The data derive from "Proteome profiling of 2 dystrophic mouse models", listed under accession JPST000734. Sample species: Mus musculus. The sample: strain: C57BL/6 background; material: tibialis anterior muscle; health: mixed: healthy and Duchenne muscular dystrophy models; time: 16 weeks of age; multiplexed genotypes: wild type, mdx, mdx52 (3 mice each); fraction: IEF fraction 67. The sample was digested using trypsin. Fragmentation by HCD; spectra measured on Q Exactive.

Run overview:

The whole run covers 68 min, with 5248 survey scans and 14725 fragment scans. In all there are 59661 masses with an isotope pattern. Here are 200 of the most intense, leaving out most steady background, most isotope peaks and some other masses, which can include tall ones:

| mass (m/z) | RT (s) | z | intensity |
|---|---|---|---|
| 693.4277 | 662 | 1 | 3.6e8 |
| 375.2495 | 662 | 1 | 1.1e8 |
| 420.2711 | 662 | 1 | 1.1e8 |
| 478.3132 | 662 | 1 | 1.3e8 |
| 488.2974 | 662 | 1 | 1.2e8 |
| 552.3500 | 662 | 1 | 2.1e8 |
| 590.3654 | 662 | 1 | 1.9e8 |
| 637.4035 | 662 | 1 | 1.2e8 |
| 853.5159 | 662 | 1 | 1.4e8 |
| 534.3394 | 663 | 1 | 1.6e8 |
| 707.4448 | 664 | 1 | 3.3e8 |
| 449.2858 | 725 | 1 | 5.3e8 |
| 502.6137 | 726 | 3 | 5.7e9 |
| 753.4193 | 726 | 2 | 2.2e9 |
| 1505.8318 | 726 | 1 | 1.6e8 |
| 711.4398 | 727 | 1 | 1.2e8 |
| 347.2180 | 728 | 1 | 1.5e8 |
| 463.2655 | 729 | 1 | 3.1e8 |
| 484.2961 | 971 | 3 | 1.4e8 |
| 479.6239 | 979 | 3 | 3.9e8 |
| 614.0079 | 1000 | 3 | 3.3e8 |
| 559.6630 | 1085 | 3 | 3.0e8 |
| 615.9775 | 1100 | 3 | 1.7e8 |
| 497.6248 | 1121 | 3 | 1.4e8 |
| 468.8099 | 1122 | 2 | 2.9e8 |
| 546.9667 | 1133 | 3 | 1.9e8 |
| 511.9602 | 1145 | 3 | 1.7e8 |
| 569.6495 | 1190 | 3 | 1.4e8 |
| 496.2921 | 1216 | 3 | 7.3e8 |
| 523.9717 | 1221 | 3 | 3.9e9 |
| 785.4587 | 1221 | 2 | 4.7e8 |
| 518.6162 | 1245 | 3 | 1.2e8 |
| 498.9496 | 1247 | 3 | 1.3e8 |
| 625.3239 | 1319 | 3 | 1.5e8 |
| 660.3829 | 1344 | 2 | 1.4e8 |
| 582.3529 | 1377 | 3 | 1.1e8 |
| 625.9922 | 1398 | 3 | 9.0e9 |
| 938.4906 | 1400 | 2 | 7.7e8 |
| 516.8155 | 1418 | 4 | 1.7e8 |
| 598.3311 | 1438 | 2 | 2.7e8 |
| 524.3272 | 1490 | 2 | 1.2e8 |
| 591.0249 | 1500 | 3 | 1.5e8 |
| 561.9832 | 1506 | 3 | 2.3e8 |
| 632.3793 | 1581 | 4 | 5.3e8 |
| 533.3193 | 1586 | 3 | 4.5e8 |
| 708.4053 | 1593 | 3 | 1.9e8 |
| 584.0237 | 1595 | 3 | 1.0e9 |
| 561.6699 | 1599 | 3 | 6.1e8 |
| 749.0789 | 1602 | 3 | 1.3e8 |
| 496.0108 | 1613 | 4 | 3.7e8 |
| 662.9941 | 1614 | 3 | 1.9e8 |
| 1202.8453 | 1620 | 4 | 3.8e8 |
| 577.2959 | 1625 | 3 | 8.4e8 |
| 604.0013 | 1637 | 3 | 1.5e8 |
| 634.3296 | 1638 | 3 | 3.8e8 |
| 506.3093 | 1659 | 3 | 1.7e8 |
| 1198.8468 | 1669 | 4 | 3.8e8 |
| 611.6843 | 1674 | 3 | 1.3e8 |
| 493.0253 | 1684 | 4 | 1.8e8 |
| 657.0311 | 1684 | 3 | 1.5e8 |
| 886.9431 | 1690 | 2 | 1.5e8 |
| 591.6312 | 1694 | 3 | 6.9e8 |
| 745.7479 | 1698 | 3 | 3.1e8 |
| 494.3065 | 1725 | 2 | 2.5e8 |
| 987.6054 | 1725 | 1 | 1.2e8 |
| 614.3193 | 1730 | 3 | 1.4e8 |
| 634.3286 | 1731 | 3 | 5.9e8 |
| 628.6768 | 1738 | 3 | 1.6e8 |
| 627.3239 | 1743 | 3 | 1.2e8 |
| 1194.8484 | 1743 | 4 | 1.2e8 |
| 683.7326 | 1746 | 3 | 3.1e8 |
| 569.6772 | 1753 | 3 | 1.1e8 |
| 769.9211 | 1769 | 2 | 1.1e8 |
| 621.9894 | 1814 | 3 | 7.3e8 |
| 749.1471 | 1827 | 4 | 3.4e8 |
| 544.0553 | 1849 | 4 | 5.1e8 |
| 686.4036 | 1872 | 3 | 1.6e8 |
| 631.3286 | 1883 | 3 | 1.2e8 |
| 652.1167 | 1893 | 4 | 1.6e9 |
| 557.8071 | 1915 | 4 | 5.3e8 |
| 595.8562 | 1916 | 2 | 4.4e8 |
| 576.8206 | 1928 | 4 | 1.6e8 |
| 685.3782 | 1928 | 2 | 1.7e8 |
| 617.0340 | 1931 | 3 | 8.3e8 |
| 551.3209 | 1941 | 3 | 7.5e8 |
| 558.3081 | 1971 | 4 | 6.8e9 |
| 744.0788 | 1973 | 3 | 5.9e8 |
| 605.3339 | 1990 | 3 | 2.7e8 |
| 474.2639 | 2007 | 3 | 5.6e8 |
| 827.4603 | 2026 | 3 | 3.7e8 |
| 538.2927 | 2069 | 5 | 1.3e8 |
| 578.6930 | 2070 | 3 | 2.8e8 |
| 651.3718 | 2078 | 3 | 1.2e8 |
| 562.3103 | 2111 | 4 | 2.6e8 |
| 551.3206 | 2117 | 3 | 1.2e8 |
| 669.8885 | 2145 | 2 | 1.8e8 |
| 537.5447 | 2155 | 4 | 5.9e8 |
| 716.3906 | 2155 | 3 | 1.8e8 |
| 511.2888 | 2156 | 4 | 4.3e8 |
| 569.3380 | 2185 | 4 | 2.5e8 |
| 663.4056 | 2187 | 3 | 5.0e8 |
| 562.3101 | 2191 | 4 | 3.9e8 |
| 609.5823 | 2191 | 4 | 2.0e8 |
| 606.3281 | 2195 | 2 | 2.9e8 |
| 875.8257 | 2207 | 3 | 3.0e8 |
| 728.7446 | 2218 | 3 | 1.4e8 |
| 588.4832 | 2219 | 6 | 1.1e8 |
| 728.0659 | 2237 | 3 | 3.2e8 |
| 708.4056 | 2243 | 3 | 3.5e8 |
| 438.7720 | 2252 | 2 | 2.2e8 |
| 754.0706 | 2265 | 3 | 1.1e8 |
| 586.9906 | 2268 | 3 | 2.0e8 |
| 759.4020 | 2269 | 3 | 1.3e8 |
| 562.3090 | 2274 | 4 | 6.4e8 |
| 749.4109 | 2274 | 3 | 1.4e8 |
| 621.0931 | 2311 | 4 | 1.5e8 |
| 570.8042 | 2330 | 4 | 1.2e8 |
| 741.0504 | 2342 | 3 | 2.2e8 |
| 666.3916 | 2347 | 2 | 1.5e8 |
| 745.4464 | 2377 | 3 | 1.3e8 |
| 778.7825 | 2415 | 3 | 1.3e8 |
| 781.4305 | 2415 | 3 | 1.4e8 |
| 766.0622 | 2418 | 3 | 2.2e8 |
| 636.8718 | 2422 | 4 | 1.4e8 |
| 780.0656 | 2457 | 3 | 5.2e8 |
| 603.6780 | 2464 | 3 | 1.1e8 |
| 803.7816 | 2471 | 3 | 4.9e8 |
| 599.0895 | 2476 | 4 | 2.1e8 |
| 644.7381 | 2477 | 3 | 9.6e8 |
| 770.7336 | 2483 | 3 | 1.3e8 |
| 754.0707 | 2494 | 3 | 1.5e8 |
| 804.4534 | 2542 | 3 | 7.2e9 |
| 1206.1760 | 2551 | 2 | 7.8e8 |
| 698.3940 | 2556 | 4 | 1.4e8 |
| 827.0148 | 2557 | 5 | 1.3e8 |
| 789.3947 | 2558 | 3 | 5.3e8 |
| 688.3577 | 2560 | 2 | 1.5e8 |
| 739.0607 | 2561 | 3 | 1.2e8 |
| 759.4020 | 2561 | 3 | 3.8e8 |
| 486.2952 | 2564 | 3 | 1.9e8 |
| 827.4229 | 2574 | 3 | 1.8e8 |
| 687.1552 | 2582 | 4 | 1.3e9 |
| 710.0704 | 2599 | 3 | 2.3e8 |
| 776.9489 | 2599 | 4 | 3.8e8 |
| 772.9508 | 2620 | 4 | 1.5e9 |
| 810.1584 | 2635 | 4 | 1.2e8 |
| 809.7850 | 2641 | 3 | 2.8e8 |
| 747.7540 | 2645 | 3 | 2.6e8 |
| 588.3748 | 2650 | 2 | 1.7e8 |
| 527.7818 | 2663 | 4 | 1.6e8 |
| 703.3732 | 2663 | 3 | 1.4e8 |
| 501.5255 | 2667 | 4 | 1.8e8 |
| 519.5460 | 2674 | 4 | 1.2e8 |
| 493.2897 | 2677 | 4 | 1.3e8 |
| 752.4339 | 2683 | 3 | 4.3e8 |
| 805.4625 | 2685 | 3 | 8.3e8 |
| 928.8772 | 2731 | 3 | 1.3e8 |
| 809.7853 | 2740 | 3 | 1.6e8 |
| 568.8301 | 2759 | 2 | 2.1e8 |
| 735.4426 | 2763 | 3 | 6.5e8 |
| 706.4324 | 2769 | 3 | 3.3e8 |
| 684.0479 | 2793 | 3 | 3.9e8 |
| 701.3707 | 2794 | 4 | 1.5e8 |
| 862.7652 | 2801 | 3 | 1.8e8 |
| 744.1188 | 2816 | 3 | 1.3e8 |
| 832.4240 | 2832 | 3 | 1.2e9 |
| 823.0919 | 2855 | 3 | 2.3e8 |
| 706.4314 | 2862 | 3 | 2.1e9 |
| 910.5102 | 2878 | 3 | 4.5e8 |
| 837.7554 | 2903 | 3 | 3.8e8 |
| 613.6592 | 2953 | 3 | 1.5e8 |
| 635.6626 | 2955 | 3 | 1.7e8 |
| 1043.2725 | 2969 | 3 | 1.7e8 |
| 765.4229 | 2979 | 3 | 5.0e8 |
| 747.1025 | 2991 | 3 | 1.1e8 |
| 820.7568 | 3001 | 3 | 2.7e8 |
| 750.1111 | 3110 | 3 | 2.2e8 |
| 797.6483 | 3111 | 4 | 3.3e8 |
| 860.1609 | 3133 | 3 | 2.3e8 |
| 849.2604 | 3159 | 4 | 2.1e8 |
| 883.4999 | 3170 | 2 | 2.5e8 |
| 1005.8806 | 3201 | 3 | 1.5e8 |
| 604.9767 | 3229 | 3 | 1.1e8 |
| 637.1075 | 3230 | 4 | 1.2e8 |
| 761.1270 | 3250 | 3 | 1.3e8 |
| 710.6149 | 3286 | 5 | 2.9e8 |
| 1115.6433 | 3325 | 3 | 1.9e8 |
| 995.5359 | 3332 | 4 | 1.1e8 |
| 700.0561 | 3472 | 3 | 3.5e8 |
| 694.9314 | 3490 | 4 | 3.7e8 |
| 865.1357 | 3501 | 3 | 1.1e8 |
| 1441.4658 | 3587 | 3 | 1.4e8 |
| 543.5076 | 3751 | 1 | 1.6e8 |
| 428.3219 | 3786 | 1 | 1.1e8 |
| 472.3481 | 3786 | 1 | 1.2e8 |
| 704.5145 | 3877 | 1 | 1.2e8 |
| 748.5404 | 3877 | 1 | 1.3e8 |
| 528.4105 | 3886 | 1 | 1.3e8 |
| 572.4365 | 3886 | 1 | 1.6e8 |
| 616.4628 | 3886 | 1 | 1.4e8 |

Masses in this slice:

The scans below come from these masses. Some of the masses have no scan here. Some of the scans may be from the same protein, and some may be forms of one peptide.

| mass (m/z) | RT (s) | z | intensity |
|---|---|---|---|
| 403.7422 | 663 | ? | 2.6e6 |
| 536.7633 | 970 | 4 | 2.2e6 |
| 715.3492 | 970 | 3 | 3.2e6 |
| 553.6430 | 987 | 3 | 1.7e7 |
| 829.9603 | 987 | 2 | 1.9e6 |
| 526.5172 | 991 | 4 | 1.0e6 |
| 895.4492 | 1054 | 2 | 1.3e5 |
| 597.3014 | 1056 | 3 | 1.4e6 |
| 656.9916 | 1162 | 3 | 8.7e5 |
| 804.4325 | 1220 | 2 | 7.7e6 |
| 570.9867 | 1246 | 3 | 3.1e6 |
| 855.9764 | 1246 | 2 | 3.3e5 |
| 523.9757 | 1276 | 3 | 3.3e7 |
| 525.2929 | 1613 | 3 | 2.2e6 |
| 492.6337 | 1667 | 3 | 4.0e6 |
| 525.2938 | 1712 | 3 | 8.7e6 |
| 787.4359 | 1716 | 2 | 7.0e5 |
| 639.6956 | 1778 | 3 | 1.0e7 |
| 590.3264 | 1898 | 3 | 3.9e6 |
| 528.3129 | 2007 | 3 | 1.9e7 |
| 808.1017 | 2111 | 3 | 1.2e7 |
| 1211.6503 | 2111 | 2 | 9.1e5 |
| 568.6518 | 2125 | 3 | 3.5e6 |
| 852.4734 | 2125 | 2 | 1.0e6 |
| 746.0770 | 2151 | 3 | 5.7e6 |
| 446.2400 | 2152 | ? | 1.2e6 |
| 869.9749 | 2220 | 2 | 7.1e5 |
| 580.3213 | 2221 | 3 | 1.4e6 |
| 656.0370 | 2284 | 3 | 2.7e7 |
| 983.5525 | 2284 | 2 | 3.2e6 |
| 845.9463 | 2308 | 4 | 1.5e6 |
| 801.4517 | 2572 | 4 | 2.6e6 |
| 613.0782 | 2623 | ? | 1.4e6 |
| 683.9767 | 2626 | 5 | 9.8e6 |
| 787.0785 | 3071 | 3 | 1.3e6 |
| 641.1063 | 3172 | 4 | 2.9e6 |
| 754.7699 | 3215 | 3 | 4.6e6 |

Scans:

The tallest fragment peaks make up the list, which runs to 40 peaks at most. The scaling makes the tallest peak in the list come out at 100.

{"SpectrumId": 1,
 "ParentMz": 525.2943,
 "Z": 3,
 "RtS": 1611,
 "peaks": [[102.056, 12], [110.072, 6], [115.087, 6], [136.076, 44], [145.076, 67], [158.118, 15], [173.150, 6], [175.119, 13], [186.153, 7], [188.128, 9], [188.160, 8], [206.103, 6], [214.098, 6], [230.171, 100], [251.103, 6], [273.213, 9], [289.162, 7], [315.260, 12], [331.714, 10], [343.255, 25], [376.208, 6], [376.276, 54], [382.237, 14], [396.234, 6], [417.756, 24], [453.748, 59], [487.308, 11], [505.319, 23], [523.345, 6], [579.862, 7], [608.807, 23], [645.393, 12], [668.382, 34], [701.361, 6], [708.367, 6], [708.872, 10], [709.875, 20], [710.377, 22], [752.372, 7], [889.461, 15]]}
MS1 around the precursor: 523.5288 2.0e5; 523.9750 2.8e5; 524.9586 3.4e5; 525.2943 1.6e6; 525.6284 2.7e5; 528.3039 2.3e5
Call: (+229.16)-LYREN(+0.98)YEK(+229.16)
Confidence in the match: 0.99
From: Nebulin (Neb, A0A571BF58)
Explained peaks:
* 102.056 = immonium E
* 136.076 = immonium Y
* 230.171 = whole tag
* 315.260 = a1
* 331.714 = b3^2
* 343.255 = b1
* 376.276 = y1
* 396.234 = b4^2
* 453.748 = b5^2
* 487.308 = y2-18
* 505.319 = y2
* 645.393 = b3-17
* 668.382 = y3
* 889.461 = b5-17

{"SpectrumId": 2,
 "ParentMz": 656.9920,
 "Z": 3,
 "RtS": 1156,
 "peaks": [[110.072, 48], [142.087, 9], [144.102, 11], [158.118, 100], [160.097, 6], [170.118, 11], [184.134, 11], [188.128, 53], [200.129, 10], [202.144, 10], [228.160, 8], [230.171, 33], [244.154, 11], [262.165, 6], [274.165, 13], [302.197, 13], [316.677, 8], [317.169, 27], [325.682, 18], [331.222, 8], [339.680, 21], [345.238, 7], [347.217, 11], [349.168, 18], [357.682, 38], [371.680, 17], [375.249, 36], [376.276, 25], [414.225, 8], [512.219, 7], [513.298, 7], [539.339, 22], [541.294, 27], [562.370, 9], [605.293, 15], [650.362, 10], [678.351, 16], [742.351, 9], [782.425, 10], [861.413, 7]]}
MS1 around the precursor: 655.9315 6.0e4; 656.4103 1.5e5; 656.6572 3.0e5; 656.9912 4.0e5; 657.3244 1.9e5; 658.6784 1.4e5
Call: (+229.16)-NM(+15.99)NHIQ(+0.98)SDNEYK(+229.16) with an M+1 precursor
Confidence in the match: 0.35
From: Nebulin (Neb, A0A571BF58), if the peptide is right
Explained peaks:
* 110.072 = immonium H
* 230.171 = whole tag
* 371.680 = b4^2
* 376.276 = y1
* 539.339 = y2
* 541.294 = b3-64
* 605.293 = b3
* 678.351 = b4-64
* 742.351 = b4
* 782.425 = y4

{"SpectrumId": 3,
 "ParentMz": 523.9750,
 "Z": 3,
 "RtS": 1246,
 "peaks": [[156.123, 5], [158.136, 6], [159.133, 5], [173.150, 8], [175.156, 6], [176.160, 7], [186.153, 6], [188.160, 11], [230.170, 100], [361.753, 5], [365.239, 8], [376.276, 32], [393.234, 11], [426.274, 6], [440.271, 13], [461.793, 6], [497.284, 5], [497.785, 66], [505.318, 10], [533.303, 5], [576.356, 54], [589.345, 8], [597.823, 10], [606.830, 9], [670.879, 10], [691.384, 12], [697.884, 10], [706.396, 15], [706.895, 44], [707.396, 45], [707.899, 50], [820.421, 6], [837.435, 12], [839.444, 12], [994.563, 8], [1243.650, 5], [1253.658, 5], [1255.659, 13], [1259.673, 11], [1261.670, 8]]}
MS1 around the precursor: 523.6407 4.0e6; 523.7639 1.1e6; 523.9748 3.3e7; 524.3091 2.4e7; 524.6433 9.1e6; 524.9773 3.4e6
Call: (+229.16)-YK(+229.16)EDAEK(+229.16)
Confidence in the match: 0.99
From: Nebulin (Neb, A0A571BF58)
Explained peaks:
* 230.170 = whole tag
* 365.239 = a1
* 376.276 = y1
* 393.234 = b1
* 440.271 = b3^2
* 497.785 = b4^2
* 505.318 = y2
* 533.303 = b5^2
* 576.356 = y3
* 589.345 = y6^2
* 597.823 = b6^2
* 691.384 = y4
* 820.421 = y5
* 994.563 = b4

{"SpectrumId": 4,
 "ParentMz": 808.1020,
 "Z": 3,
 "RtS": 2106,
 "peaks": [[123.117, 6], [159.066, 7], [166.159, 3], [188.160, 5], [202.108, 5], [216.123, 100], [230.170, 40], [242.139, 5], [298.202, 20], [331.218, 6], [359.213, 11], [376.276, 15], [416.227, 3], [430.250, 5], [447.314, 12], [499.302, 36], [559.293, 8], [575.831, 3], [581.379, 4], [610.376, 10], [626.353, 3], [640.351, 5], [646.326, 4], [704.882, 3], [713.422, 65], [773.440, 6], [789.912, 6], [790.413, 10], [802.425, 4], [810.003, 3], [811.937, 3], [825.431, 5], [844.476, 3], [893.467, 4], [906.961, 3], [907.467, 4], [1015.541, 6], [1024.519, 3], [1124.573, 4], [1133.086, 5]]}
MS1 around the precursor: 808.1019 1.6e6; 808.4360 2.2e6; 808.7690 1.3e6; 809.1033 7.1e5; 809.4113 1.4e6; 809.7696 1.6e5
Call: (+229.16)-EAESFK(+229.16)EQGNAYYAK(+229.16)
Confidence in the match: 0.99
From: DnaJ homolog subfamily C member 7 (Dnajc7, Q9QYI3)
Explained peaks:
* 230.170 = whole tag
* 331.218 = a1
* 359.213 = b1
* 376.276 = y1
* 430.250 = b2
* 447.314 = y2
* 559.293 = b3
* 575.831 = b6^2
* 610.376 = y3
* 640.351 = b7^2
* 646.326 = b4
* 773.440 = y4
* 789.912 = b10^2
* 790.413 = b10^2 M+1
* 802.425 = precursor-17^3
* 825.431 = b11^2
* 844.476 = y5
* 906.961 = b12^2
* 907.467 = b12^2 M+1
* 1015.541 = y7

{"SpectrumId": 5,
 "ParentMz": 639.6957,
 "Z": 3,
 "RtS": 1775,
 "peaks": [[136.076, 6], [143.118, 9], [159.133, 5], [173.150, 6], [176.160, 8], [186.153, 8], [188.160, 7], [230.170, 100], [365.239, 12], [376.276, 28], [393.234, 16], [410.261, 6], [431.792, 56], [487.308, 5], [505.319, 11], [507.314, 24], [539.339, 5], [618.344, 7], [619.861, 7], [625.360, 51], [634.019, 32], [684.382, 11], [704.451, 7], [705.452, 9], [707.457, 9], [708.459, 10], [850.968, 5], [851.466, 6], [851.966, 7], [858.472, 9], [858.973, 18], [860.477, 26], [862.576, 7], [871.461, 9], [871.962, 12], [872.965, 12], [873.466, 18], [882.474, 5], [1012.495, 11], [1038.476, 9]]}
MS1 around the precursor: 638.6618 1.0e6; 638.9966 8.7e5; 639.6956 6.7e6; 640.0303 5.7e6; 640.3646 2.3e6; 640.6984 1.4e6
Call: (+229.16)-YR(+0.98)ENFDK(+229.16)EK(+229.16)
Confidence in the match: 0.70
Competing matches: (+229.16)-YREN(+0.98)FDK(+229.16)EK(+229.16) - 0.15
The fragments leave the site open.
From: Nebulin (Neb, A0A571BF58)
Explained peaks (top candidate):
* 136.076 = immonium Y
* 230.170 = whole tag
* 365.239 = a1
* 376.276 = y1
* 393.234 = b1
* 431.792 = y3^2
* 487.308 = y2-18
* 505.319 = y2
* 619.861 = y6^2
* 634.019 = precursor-17^3
* 684.382 = y7^2
* 862.576 = y3
* 1038.476 = b6-17

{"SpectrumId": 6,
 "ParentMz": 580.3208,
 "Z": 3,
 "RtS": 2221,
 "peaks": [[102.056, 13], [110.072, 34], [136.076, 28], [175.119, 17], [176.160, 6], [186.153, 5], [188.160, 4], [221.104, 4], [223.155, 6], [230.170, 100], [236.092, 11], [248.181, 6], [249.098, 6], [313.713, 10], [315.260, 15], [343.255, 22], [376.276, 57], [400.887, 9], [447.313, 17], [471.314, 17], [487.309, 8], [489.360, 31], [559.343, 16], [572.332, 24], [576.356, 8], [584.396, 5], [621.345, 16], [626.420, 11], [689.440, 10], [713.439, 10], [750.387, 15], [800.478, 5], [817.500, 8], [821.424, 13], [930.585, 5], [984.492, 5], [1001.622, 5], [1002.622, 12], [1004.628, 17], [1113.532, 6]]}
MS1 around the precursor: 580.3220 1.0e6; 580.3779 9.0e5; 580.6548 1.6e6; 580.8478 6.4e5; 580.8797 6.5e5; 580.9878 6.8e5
Call: (+229.16)-YK(+100.02)EAYEHIK(+229.16)
Confidence in the match: 0.90
From: Nebulin (Neb, A0A571BF58)
Explained peaks:
* 102.056 = immonium E
* 110.072 = immonium H
* 136.076 = immonium Y
* 230.170 = whole tag
* 313.713 = y3^2
* 376.276 = y1
* 489.360 = y2
* 621.345 = b2
* 626.420 = y3
* 750.387 = b3
* 821.424 = b4
* 984.492 = b5
* 1113.532 = b6

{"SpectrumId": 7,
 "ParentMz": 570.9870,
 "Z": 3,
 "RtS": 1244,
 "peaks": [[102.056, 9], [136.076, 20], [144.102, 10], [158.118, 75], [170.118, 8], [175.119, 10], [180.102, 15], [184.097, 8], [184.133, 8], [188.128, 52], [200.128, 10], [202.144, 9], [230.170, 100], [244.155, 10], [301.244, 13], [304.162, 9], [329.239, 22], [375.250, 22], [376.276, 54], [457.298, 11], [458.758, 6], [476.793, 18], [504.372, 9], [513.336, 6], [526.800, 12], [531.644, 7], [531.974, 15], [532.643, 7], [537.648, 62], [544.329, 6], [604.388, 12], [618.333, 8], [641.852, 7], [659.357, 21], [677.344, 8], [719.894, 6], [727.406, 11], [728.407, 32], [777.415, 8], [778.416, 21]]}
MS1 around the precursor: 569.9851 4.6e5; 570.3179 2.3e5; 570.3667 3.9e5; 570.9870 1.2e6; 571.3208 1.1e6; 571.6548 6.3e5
Call: (+229.16)-VQSDREYK(+100.02)K(+229.16)
Confidence in the match: 0.85
From: Nebulin (Neb, A0A571BF58)
Explained peaks:
* 102.056 = immonium E
* 136.076 = immonium Y
* 230.170 = whole tag
* 301.244 = a1
* 329.239 = b1
* 376.276 = y1
* 457.298 = b2
* 526.800 = y5^2
* 544.329 = b3
* 604.388 = y2
* 659.357 = b4

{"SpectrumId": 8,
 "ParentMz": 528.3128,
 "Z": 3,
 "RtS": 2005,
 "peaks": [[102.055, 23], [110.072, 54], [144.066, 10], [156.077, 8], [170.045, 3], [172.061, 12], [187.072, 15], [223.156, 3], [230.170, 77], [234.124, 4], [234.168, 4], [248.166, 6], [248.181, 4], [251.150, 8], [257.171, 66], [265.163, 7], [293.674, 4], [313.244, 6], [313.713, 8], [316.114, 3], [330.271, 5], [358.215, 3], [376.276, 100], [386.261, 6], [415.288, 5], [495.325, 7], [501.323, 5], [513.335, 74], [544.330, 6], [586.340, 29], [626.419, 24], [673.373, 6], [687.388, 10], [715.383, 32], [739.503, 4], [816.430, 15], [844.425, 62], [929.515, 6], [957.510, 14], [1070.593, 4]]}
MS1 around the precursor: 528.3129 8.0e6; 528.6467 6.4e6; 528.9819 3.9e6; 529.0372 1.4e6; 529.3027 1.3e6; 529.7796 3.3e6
Call: (+229.16)-AK(+100.02)GEEILHK(+229.16)
Confidence in the match: 0.90
From: Nebulin (Neb, A0A571BF58)
Explained peaks:
* 102.055 = immonium E
* 110.072 = immonium H
* 187.072 = internal GE
* 223.156 = internal LH-28
* 230.170 = whole tag
* 251.150 = internal LH
* 257.171 = y2^2
* 265.163 = b2^2
* 293.674 = b3^2
* 313.713 = y3^2
* 316.114 = internal GEE
* 376.276 = y1
* 495.325 = y2-18
* 501.323 = a2
* 513.335 = y2
* 586.340 = b3
* 626.419 = y3
* 687.388 = a4
* 715.383 = b4
* 739.503 = y4
* 816.430 = a5
* 844.425 = b5
* 929.515 = a6
* 957.510 = b6
* 1070.593 = b7

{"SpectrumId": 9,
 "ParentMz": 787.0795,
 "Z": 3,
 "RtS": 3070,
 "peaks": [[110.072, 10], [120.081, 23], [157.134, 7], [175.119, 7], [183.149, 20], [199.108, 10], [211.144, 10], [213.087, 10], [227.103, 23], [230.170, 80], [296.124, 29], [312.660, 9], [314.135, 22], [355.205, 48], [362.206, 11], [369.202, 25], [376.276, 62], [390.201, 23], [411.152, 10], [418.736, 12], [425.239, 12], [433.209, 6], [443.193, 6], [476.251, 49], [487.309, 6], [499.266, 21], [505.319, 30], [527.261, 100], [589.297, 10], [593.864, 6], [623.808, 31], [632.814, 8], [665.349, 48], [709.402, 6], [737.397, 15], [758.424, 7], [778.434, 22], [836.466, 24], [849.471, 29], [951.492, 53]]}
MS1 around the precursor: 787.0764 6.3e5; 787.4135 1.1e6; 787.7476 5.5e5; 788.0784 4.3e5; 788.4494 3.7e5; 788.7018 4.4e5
Call: (+229.16)-C(+57.02)HPLVDPESFVALC(+57.02)EK(+229.16)
Confidence in the match: 0.99
From: von Willebrand factor (Vwf, Q8CIZ8)
Explained peaks:
* 110.072 = immonium H
* 120.081 = immonium F
* 183.149 = internal PL-28
* 199.108 = internal PE-28
* 211.144 = internal PL
* 213.087 = internal DP
* 227.103 = internal PE
* 230.170 = whole tag
* 296.124 = internal PES-18
* 312.660 = b3^2
* 314.135 = internal PES
* 362.206 = a1
* 369.202 = b4^2
* 376.276 = y1
* 390.201 = b1
* 418.736 = b5^2
* 425.239 = y5^2
* 476.251 = b6^2
* 487.309 = y2-18
* 499.266 = a2
* 505.319 = y2
* 527.261 = b2
* 589.297 = b8^2
* 623.808 = b9-18^2
* 632.814 = b9^2
* 665.349 = y3
* 709.402 = a4
* 737.397 = b4
* 778.434 = y4
* 836.466 = b5
* 849.471 = y5
* 951.492 = b6

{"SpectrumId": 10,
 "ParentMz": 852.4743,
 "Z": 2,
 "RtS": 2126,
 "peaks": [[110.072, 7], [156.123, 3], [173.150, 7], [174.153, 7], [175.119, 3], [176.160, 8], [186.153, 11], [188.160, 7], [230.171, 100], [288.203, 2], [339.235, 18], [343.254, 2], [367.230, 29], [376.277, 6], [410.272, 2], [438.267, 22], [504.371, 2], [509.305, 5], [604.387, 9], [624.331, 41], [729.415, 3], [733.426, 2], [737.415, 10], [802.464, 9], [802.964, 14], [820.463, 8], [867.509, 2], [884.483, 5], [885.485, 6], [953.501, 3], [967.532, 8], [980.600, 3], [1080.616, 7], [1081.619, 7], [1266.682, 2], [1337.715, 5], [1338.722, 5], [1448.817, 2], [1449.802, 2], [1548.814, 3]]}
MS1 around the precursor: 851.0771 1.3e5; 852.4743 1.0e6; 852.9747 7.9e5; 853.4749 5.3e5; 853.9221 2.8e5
Call: (+229.16)-HAADIFSEK(+100.02)K(+229.16)
Confidence in the match: 0.90
From: Nebulin (Neb, A0A571BF58)
Explained peaks:
* 110.072 = immonium H
* 230.171 = whole tag
* 339.235 = a1
* 367.230 = b1
* 376.277 = y1
* 410.272 = a2
* 438.267 = b2
* 509.305 = b3
* 604.387 = y2
* 624.331 = b4
* 733.426 = y3
* 737.415 = b5
* 820.463 = y4
* 884.483 = b6
* 885.485 = b6 M+1
* 953.501 = b7-18
* 967.532 = y5
* 1080.616 = y6
* 1081.619 = y6 M+1
* 1266.682 = y8
* 1337.715 = y9
* 1338.722 = y9 M+1

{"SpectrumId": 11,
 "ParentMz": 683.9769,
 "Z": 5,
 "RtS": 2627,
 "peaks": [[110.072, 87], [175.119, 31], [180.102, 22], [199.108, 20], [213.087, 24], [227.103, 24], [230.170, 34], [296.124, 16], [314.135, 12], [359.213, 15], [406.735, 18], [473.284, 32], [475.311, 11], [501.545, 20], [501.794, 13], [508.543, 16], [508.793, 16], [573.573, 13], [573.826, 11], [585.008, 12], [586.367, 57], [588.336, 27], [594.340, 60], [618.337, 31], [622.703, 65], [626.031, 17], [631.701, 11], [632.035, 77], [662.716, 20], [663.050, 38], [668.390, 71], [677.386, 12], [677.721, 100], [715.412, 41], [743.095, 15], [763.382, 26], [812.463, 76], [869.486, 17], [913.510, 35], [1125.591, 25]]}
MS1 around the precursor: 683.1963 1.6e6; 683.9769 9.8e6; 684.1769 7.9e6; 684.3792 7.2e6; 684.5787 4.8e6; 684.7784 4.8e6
Call: (+229.16)-EVW(+3.99)DK(+229.16)DK(+229.16)TSIHIM(+15.99)PDTPEINLAR
Confidence in the match: 0.80
From: Nebulin (Neb, A0A571BF58), if the peptide is right
Explained peaks:
* 110.072 = immonium H
* 175.119 = y1
* 199.108 = internal TP
* 213.087 = internal PD
* 227.103 = internal PE
* 230.170 = whole tag
* 296.124 = internal PDT-18
* 314.135 = internal PDT
* 359.213 = b1
* 406.735 = y7^2
* 473.284 = y4
* 586.367 = y5
* 594.340 = b9^3
* 618.337 = b6^2
* 632.035 = b10^3
* 677.721 = b11^3
* 715.412 = y6
* 763.382 = b4
* 812.463 = y7
* 913.510 = y8
* 1125.591 = y10

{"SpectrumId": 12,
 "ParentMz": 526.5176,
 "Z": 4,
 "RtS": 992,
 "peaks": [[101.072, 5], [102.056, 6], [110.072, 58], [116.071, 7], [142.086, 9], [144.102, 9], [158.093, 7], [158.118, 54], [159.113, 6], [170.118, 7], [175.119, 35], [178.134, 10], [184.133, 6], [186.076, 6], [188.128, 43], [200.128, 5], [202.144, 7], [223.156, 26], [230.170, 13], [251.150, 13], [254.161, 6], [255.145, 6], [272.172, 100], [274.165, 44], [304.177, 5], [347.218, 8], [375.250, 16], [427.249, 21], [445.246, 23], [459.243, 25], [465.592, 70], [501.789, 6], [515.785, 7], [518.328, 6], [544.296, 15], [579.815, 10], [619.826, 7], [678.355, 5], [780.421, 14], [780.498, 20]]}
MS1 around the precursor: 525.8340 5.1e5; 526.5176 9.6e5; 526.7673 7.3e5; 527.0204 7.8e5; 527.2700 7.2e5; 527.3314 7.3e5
Call: (+229.16)-QK(+100.02)GHHIGAQSVEDDPR
Confidence in the match: 0.35
From: Nebulin (Neb, A0A571BF58), if the peptide is right
Explained peaks:
* 101.072 = immonium Q
* 102.056 = immonium E
* 110.072 = immonium H
* 158.093 = y1-17
* 175.119 = y1
* 230.170 = whole tag
* 254.161 = y2-18
* 255.145 = y2-17
* 272.172 = y2
* 459.243 = b5^2
* 515.785 = b6^2
* 544.296 = b7^2
* 579.815 = b8^2
* 678.355 = b10-18^2
* 780.421 = b4

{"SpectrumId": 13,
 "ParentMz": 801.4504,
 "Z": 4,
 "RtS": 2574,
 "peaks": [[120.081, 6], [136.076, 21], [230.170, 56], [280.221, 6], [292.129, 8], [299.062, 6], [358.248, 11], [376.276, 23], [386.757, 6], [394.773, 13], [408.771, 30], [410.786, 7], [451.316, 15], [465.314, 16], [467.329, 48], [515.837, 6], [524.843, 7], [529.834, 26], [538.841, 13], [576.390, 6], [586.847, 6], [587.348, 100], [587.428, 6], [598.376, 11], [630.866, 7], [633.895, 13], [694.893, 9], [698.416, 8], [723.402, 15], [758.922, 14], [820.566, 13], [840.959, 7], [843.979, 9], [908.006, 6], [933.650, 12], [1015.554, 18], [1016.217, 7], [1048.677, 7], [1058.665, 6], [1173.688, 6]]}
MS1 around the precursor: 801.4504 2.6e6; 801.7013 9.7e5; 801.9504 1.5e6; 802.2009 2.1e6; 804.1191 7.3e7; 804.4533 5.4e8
Call: (+229.16)-K(+229.16)QTIEN(+0.98)SQGAYQEAFDISK(+229.16)K(+229.16)
Confidence in the match: 0.99
From: 14-3-3 protein theta (Ywhaq, P68254)
Explained peaks:
* 120.081 = immonium F
* 136.076 = immonium Y
* 230.170 = whole tag
* 292.129 = internal YQ
* 358.248 = b2^2
* 376.276 = y1
* 408.771 = b3^2
* 410.786 = y3^2
* 465.314 = b4^2
* 467.329 = y4^2
* 515.837 = y5-18^2
* 524.843 = y5^2
* 529.834 = b5^2
* 587.348 = b6^2
* 587.428 = b1
* 598.376 = y6^2
* 630.866 = b7^2
* 633.895 = y7^2
* 694.893 = b8^2
* 698.416 = y8^2
* 723.402 = b9^2
* 758.922 = b10^2
* 820.566 = y3
* 843.979 = y10^2
* 908.006 = y12^2
* 933.650 = y4
* 1015.554 = y14^2
* 1048.677 = y5
* 1058.665 = b5
* 1173.688 = b6

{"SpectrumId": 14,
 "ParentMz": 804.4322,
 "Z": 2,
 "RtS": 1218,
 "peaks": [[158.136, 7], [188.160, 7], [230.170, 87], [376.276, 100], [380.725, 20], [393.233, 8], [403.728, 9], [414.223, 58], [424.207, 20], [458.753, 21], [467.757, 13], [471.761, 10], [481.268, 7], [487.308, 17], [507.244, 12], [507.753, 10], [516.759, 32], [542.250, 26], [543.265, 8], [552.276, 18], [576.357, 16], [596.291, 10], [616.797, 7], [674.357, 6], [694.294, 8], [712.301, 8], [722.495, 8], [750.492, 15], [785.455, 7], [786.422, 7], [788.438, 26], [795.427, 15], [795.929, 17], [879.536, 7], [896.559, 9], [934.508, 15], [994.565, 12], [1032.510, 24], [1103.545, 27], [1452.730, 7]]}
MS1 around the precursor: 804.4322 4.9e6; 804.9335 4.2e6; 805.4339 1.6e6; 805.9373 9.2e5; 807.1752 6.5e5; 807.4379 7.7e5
Compared with scan 3, the neutral mass is about 37.95 Da heavier. The peaks in common include scan 3's b1, y1 and y3. Moved by the same mass, divided by the ion's charge: scan 3's b4 to 1032.510, b4^2 to 516.759, b5^2 to 552.276, b6^2 to 616.797.
Call: (+229.16)-YK(+229.16)EDAEK(+229.16) plus a calcium ion in place of two protons (+37.947 Da), site not determined
Confidence in the match: 0.90
From: Nebulin (Neb, A0A571BF58)
Explained peaks:
* 230.170 = whole tag
* 376.276 = y1
* 393.233 = b1
* 487.308 = y2-18
* 507.753 = b4-18^2
* 516.759 = b4^2
* 552.276 = b5^2
* 576.357 = y3
* 616.797 = b6^2
* 712.301 = y4-17
* 722.495 = a2
* 750.492 = b2
* 795.427 = precursor-18^2
* 795.929 = precursor-18^2 M+1
* 879.536 = b3
* 1032.510 = b4
* 1103.545 = b5

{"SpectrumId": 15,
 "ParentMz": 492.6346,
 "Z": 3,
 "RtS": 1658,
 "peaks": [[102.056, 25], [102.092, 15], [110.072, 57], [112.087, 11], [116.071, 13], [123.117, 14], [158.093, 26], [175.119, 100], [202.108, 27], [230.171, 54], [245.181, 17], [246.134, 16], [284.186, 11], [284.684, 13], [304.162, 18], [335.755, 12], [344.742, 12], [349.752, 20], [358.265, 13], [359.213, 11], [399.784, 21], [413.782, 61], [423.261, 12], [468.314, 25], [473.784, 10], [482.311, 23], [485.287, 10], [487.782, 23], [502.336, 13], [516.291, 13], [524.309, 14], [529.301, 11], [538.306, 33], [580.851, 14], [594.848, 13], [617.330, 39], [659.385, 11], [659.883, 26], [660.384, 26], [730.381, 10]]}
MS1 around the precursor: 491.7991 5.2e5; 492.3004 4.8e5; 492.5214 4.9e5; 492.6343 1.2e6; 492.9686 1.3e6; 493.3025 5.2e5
Call: (+229.16)-K(+229.16)EEETLLR
Confidence in the match: 0.98
From: snRNA-activating protein complex subunit 5 (Snapc5, Q8R2K7)
Explained peaks:
* 102.056 = immonium E
* 112.087 = immonium R-17
* 158.093 = y1-17
* 175.119 = y1
* 230.171 = whole tag
* 423.261 = b3^2
* 487.782 = b4^2
* 502.336 = y4
* 529.301 = b5-18^2
* 538.306 = b5^2
* 594.848 = b6^2

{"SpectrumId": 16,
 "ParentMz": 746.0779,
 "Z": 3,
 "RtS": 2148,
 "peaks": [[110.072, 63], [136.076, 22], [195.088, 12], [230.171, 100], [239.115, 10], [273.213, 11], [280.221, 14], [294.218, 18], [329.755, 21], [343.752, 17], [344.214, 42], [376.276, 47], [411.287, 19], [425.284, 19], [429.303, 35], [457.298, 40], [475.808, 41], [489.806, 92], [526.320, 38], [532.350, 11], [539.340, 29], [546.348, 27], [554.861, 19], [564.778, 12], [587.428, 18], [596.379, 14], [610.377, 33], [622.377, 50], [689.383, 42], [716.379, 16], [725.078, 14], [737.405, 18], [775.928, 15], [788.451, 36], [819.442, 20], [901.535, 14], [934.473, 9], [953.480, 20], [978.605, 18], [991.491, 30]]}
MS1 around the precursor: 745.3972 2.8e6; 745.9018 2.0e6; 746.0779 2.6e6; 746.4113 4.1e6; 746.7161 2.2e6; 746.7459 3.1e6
Call: (+229.16)-K(+229.16)VYELQSEN(+0.98)M(+15.99)YK(+229.16)
Confidence in the match: 0.90
From: Nebulin (Neb, A0A571BF58)
Explained peaks:
* 136.076 = immonium Y
* 230.171 = whole tag
* 294.218 = b1^2
* 343.752 = b2^2
* 376.276 = y1
* 425.284 = b3^2
* 489.806 = b4^2
* 539.340 = y2
* 546.348 = b5^2
* 587.428 = b1
* 610.377 = b6^2
* 622.377 = y3-64
* 737.405 = y4-64
* 775.928 = b9^2
* 953.480 = y6-64
* 978.605 = b4

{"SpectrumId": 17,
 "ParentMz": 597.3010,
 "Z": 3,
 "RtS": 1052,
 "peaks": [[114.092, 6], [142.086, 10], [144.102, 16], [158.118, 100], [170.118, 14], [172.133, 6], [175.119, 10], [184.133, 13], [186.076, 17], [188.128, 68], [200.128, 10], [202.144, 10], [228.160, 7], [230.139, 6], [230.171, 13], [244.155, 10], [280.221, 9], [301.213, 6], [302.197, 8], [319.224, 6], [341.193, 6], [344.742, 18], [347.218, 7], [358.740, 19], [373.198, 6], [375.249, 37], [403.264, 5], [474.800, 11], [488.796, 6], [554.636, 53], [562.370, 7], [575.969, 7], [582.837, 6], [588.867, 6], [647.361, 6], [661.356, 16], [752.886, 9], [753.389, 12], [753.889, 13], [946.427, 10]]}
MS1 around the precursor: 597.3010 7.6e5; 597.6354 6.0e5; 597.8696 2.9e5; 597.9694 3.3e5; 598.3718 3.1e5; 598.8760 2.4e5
Call: (+229.16)-K(+229.16)EPYSEEM(+15.99)M(+15.99)R
Confidence in the match: 0.90
From: Tight junction protein 1 (Tjp1, P39447)
Explained peaks:
* 175.119 = y1
* 230.171 = whole tag
* 358.740 = b2^2
* 488.796 = b4^2
* 575.969 = precursor-64^3
* 661.356 = b7^2

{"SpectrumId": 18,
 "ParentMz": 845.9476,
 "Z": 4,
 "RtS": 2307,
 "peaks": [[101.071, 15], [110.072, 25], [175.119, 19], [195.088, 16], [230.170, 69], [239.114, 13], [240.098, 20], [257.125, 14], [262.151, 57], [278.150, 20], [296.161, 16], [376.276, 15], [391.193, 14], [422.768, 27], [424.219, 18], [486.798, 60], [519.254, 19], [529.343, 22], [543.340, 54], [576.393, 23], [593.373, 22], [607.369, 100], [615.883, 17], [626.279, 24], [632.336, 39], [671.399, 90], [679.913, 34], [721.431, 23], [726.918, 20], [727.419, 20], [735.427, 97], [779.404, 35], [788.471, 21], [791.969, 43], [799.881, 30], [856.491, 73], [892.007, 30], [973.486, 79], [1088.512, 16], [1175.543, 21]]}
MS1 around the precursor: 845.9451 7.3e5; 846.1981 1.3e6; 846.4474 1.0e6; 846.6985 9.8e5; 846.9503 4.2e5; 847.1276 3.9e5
Call: (+229.16)-QK(+229.16)EQLQQQLEAPPTQSDGHFLQESR
Confidence in the match: 0.99
From: Syncoilin (Sync, Q9EPM5)
Explained peaks:
* 101.071 = immonium Q
* 110.072 = immonium H
* 175.119 = y1
* 195.088 = internal GH
* 230.170 = whole tag
* 257.125 = internal QQ
* 262.151 = y2
* 278.150 = internal PPT-18
* 296.161 = internal PPT
* 391.193 = y3
* 422.768 = b3^2
* 424.219 = internal PPTQ
* 486.798 = b4^2
* 519.254 = y4
* 543.340 = b5^2
* 607.369 = b6^2
* 626.279 = internal PPTQSD
* 632.336 = y5
* 671.399 = b7^2
* 726.918 = b8-17^2
* 727.419 = b8-17^2 M+1
* 735.427 = b8^2
* 779.404 = y6
* 791.969 = b9^2
* 799.881 = y14^2
* 856.491 = b10^2
* 892.007 = b11^2
* 973.486 = y8
* 1088.512 = y9
* 1175.543 = y10

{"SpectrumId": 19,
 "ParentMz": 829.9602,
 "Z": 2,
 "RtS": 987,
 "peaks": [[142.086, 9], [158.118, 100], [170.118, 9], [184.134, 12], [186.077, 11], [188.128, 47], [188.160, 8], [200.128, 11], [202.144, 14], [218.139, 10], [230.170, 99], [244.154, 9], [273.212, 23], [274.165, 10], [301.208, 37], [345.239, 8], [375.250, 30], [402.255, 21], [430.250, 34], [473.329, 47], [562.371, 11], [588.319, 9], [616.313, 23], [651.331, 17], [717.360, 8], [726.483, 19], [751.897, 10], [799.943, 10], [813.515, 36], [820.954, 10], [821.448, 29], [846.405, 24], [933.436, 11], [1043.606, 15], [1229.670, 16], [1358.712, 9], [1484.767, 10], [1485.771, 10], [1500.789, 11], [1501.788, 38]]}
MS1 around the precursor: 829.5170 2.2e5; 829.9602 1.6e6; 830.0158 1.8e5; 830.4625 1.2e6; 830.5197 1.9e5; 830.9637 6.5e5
Call: (+229.16)-AEGETESPRPK(+229.16)
Confidence in the match: 0.99
From: Insulin-induced gene 2 protein (Insig2, Q91WG1)
Explained peaks:
* 230.170 = whole tag
* 273.212 = a1
* 301.208 = b1
* 402.255 = a2
* 430.250 = b2
* 473.329 = y2
* 588.319 = a4
* 616.313 = b4
* 717.360 = b5
* 726.483 = y4
* 813.515 = y5
* 820.954 = precursor-18^2
* 821.448 = precursor-17^2
* 846.405 = b6
* 933.436 = b7
* 1043.606 = y7
* 1229.670 = y9
* 1358.712 = y10

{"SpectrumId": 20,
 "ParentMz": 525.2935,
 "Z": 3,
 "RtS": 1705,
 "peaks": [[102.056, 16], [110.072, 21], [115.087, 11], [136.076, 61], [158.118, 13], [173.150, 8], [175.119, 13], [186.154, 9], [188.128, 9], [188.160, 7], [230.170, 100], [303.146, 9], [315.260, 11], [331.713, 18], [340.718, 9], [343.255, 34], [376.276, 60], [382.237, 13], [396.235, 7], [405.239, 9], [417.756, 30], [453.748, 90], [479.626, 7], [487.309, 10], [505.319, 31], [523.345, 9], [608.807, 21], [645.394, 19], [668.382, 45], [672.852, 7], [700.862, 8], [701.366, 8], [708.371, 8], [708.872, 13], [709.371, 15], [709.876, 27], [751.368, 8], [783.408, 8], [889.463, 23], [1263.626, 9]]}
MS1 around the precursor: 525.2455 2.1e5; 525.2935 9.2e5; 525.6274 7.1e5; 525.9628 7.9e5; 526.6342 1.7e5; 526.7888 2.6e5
The same precursor as scan 1, but 2 min later. The peaks in common include that scan's b1, b3^2, b4^2, b5^2, y1, y2 and y3.
Call: (+229.16)-LYREN(+0.98)YEK(+229.16)
Confidence in the match: 0.99
From: Nebulin (Neb, A0A571BF58)
Explained peaks:
* 102.056 = immonium E
* 136.076 = immonium Y
* 230.170 = whole tag
* 315.260 = a1
* 331.713 = b3^2
* 343.255 = b1
* 376.276 = y1
* 396.235 = b4^2
* 453.748 = b5^2
* 487.309 = y2-18
* 505.319 = y2
* 645.394 = b3-17
* 668.382 = y3
* 783.408 = y4
* 889.463 = b5-17

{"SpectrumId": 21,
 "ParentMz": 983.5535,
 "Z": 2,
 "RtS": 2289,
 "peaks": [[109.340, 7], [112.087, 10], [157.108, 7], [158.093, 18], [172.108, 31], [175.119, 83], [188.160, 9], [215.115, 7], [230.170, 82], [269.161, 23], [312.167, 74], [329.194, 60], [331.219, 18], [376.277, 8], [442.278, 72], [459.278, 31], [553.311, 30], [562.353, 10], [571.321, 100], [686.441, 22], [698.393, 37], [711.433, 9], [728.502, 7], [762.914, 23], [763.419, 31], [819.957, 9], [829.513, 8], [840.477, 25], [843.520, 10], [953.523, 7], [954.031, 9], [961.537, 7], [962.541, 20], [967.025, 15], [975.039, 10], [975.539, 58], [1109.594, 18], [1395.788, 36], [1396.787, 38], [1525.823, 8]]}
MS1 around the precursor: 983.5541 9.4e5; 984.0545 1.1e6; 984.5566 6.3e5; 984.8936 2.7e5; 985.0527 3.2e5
Call: (+229.16)-TQLREPVLNDELPGR
Confidence in the match: 0.99
From: Flavin-containing monooxygenase 1 (Fmo1, P50285)
Explained peaks:
* 112.087 = immonium R-17
* 157.108 = y1-18
* 158.093 = y1-17
* 175.119 = y1
* 215.115 = y2-17
* 230.170 = whole tag
* 312.167 = y3-17
* 329.194 = y3
* 331.219 = b1
* 442.278 = y4
* 459.278 = b2
* 553.311 = y5-18
* 571.321 = y5
* 698.393 = b10^2
* 711.433 = b4-17
* 762.914 = b11^2
* 763.419 = b11^2 M+1
* 840.477 = b5-17
* 975.039 = precursor-17^2
* 1109.594 = y10
* 1395.788 = b10
* 1396.787 = b10 M+1

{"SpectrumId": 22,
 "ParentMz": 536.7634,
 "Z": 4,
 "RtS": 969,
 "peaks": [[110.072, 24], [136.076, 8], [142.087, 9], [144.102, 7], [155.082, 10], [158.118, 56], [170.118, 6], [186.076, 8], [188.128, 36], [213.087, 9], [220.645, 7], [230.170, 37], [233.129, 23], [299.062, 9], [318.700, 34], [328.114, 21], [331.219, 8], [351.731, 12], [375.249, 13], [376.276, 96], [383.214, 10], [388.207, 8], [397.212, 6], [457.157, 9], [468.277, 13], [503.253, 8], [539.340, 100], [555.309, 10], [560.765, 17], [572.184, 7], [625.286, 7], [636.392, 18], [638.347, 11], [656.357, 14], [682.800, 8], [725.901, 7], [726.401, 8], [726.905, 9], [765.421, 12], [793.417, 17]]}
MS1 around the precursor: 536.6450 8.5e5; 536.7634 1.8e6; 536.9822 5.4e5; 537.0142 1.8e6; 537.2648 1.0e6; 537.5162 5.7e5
Call: (+229.16)-THSTHPDDEDSGPYK(+229.16)
Confidence in the match: 0.99
From: DNA-directed RNA polymerase II subunit RPB1 (Polr2a, P08775)
Explained peaks:
* 110.072 = immonium H
* 136.076 = immonium Y
* 155.082 = internal GP
* 213.087 = internal PD
* 230.170 = whole tag
* 318.700 = y3^2
* 328.114 = internal PDD
* 331.219 = b1
* 376.276 = y1
* 388.207 = b5-18^2
* 397.212 = b5^2
* 457.157 = internal PDDE
* 468.277 = b2
* 503.253 = b7^2
* 539.340 = y2
* 555.309 = b3
* 560.765 = b8^2
* 572.184 = internal PDDED
* 625.286 = b9^2
* 636.392 = y3
* 638.347 = b4-18
* 656.357 = b4
* 682.800 = b10^2
* 765.421 = a5
* 793.417 = b5

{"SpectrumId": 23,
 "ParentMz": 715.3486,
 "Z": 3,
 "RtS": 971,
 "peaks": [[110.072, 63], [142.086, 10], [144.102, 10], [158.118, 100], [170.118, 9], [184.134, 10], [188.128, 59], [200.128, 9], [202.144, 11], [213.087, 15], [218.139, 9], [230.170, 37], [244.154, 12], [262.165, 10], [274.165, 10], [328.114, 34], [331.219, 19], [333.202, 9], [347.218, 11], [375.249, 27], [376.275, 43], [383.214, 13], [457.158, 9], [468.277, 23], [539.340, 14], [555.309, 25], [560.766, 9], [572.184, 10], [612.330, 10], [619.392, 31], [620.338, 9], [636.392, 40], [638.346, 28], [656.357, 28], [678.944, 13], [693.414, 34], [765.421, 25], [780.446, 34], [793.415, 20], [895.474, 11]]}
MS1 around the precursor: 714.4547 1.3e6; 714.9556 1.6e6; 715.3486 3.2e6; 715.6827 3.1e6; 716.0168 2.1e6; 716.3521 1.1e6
The same neutral mass as scan 22, in a different charge state and at about the same time. The peaks in common include that scan's b2, b3, b4, b5, b8^2, y1, y2 and y3.
Call: (+229.16)-THSTHPDDEDSGPYK(+229.16)
Confidence in the match: 0.99
From: DNA-directed RNA polymerase II subunit RPB1 (Polr2a, P08775)
Explained peaks:
* 110.072 = immonium H
* 213.087 = internal PD
* 230.170 = whole tag
* 328.114 = internal PDD
* 331.219 = b1
* 376.275 = y1
* 457.158 = internal PDDE
* 468.277 = b2
* 539.340 = y2
* 555.309 = b3
* 560.766 = b8^2
* 572.184 = internal PDDED
* 636.392 = y3
* 638.346 = b4-18
* 656.357 = b4
* 693.414 = y4
* 765.421 = a5
* 780.446 = y5
* 793.415 = b5
* 895.474 = y6

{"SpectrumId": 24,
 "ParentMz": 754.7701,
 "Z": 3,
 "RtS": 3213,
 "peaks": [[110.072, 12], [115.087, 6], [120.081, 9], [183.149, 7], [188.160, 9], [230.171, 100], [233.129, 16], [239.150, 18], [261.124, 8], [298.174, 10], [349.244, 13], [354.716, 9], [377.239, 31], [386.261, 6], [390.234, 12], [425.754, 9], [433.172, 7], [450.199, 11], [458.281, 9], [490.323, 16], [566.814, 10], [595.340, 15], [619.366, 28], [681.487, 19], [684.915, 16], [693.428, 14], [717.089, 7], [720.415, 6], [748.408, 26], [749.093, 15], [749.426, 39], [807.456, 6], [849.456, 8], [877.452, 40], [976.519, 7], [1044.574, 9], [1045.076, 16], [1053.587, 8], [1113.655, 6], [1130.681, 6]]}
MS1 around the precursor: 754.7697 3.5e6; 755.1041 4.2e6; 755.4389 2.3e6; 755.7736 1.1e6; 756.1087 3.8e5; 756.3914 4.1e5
Call: (+229.16)-FLEEEVRPLLK(+229.16)PYGN
Confidence in the match: 0.99
From: Adenylosuccinate lyase (Adsl, P54822)
Explained peaks:
* 120.081 = immonium F
* 230.171 = whole tag
* 233.129 = internal PY-28
* 261.124 = internal PY
* 349.244 = a1
* 377.239 = b1
* 433.172 = y4-17
* 450.199 = y4
* 490.323 = b2
* 566.814 = b7^2
* 619.366 = b3
* 681.487 = internal PLLK(+229.16)
* 684.915 = y10-17^2
* 693.428 = y10^2
* 720.415 = a4
* 748.408 = b4
* 749.093 = precursor-17^3
* 749.426 = precursor-17^3 M+1
* 807.456 = y5
* 849.456 = a5
* 877.452 = b5
* 976.519 = b6
* 1113.655 = y8-17
* 1130.681 = y8

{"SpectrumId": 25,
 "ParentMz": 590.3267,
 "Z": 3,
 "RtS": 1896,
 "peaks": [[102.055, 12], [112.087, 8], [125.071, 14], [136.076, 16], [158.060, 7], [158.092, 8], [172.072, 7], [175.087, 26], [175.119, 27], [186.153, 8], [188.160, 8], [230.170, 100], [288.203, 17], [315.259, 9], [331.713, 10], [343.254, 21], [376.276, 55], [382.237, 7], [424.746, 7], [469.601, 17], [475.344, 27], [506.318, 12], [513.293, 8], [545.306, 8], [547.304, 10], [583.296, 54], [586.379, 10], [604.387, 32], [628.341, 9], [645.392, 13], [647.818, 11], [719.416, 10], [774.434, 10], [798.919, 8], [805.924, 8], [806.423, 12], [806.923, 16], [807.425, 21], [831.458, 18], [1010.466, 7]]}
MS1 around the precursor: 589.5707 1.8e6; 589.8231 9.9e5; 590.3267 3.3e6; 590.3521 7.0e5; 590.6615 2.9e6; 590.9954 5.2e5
Call: (+229.16)-LYREGW(+15.99)DEVK(+229.16)
Confidence in the match: 0.90
From: Nebulin (Neb, A0A571BF58)
Explained peaks:
* 102.055 = immonium E
* 112.087 = immonium R-17
* 136.076 = immonium Y
* 230.170 = whole tag
* 315.259 = a1
* 331.713 = b3^2
* 343.254 = b1
* 376.276 = y1
* 424.746 = b5^2
* 475.344 = y2
* 506.318 = b2
* 583.296 = b7^2
* 586.379 = y3-18
* 604.387 = y3
* 645.392 = b3-17
* 647.818 = b8^2
* 719.416 = y4
* 774.434 = b4-17
* 831.458 = b5-17

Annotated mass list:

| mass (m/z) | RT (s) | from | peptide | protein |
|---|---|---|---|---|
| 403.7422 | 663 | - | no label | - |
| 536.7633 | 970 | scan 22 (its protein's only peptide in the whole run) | (+229.16)-THSTHPDDEDSGPYK(+229.16) | Polr2a (rests on one peptide) |
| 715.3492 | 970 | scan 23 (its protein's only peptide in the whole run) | (+229.16)-THSTHPDDEDSGPYK(+229.16) | Polr2a (rests on one peptide) |
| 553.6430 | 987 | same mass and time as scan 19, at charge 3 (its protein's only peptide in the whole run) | (+229.16)-AEGETESPRPK(+229.16) | Insig2 (rests on one peptide) |
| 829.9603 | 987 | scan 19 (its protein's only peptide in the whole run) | (+229.16)-AEGETESPRPK(+229.16) | Insig2 (rests on one peptide) |
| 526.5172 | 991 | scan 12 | (+229.16)-QK(+100.02)GHHIGAQSVEDDPR (only a guess) | Neb, if the peptide is right |
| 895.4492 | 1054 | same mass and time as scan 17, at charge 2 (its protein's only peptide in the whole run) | (+229.16)-K(+229.16)EPYSEEM(+15.99)M(+15.99)R | Tjp1 (rests on one peptide) |
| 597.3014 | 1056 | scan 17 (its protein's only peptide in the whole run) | (+229.16)-K(+229.16)EPYSEEM(+15.99)M(+15.99)R | Tjp1 (rests on one peptide) |
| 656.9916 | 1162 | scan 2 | (+229.16)-NM(+15.99)NHIQ(+0.98)SDNEYK(+229.16) with an M+1 precursor (only a guess) | Neb, if the peptide is right |
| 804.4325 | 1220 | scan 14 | (+229.16)-YK(+229.16)EDAEK(+229.16) plus a calcium ion in place of two protons (+37.947 Da), site not determined | Neb |
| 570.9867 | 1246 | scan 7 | (+229.16)-VQSDREYK(+100.02)K(+229.16) | Neb |
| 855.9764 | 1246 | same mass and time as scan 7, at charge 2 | (+229.16)-VQSDREYK(+100.02)K(+229.16) | Neb |
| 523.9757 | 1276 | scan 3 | (+229.16)-YK(+229.16)EDAEK(+229.16) | Neb |
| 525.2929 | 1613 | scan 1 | (+229.16)-LYREN(+0.98)YEK(+229.16) | Neb |
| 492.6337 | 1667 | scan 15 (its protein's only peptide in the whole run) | (+229.16)-K(+229.16)EEETLLR | Snapc5 (rests on one peptide) |
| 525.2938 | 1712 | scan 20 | (+229.16)-LYREN(+0.98)YEK(+229.16) | Neb |
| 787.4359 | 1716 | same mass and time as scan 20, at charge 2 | (+229.16)-LYREN(+0.98)YEK(+229.16) | Neb |
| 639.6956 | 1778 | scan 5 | (+229.16)-YR(+0.98)ENFDK(+229.16)EK(+229.16) (site uncertain) | Neb |
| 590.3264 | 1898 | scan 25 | (+229.16)-LYREGW(+15.99)DEVK(+229.16) | Neb |
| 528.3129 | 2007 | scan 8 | (+229.16)-AK(+100.02)GEEILHK(+229.16) | Neb |
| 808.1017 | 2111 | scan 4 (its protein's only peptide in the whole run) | (+229.16)-EAESFK(+229.16)EQGNAYYAK(+229.16) | Dnajc7 (rests on one peptide) |
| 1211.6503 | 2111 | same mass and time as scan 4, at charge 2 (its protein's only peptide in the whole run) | (+229.16)-EAESFK(+229.16)EQGNAYYAK(+229.16) | Dnajc7 (rests on one peptide) |
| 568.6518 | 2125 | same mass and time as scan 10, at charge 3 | (+229.16)-HAADIFSEK(+100.02)K(+229.16) | Neb |
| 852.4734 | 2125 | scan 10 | (+229.16)-HAADIFSEK(+100.02)K(+229.16) | Neb |
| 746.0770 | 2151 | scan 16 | (+229.16)-K(+229.16)VYELQSEN(+0.98)M(+15.99)YK(+229.16) | Neb |
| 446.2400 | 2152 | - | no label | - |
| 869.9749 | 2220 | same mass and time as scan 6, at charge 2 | (+229.16)-YK(+100.02)EAYEHIK(+229.16) | Neb |
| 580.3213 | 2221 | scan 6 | (+229.16)-YK(+100.02)EAYEHIK(+229.16) | Neb |
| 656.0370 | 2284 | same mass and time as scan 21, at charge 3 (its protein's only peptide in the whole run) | (+229.16)-TQLREPVLNDELPGR | Fmo1 (rests on one peptide) |
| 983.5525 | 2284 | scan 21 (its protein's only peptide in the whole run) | (+229.16)-TQLREPVLNDELPGR | Fmo1 (rests on one peptide) |
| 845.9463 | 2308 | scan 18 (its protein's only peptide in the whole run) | (+229.16)-QK(+229.16)EQLQQQLEAPPTQSDGHFLQESR | Sync (rests on one peptide) |
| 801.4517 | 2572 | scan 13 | (+229.16)-K(+229.16)QTIEN(+0.98)SQGAYQEAFDISK(+229.16)K(+229.16) | Ywhaq |
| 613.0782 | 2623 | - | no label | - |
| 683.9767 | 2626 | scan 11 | (+229.16)-EVW(+3.99)DK(+229.16)DK(+229.16)TSIHIM(+15.99)PDTPEINLAR (uncertain) | Neb, if the peptide is right |
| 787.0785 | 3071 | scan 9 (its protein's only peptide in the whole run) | (+229.16)-C(+57.02)HPLVDPESFVALC(+57.02)EK(+229.16) | Vwf (rests on one peptide) |
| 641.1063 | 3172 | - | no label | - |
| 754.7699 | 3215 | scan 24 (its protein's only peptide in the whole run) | (+229.16)-FLEEEVRPLLK(+229.16)PYGN | Adsl (rests on one peptide) |

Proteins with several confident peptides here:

- Scans 1, 3, 5, 6, 7, 8, 10, 14, 16, 20 and 25: 9 peptides of Nebulin (Neb, A0A571BF58). These scans cover residues 629-636, 1014-1022, 2397-2408, 3550-3558, 4696-4705, 4861-4870, 5709-5717, 6554-6562 and 6843-6849 of its 7523 residues. Scans 2, 11 and 12 may belong here too.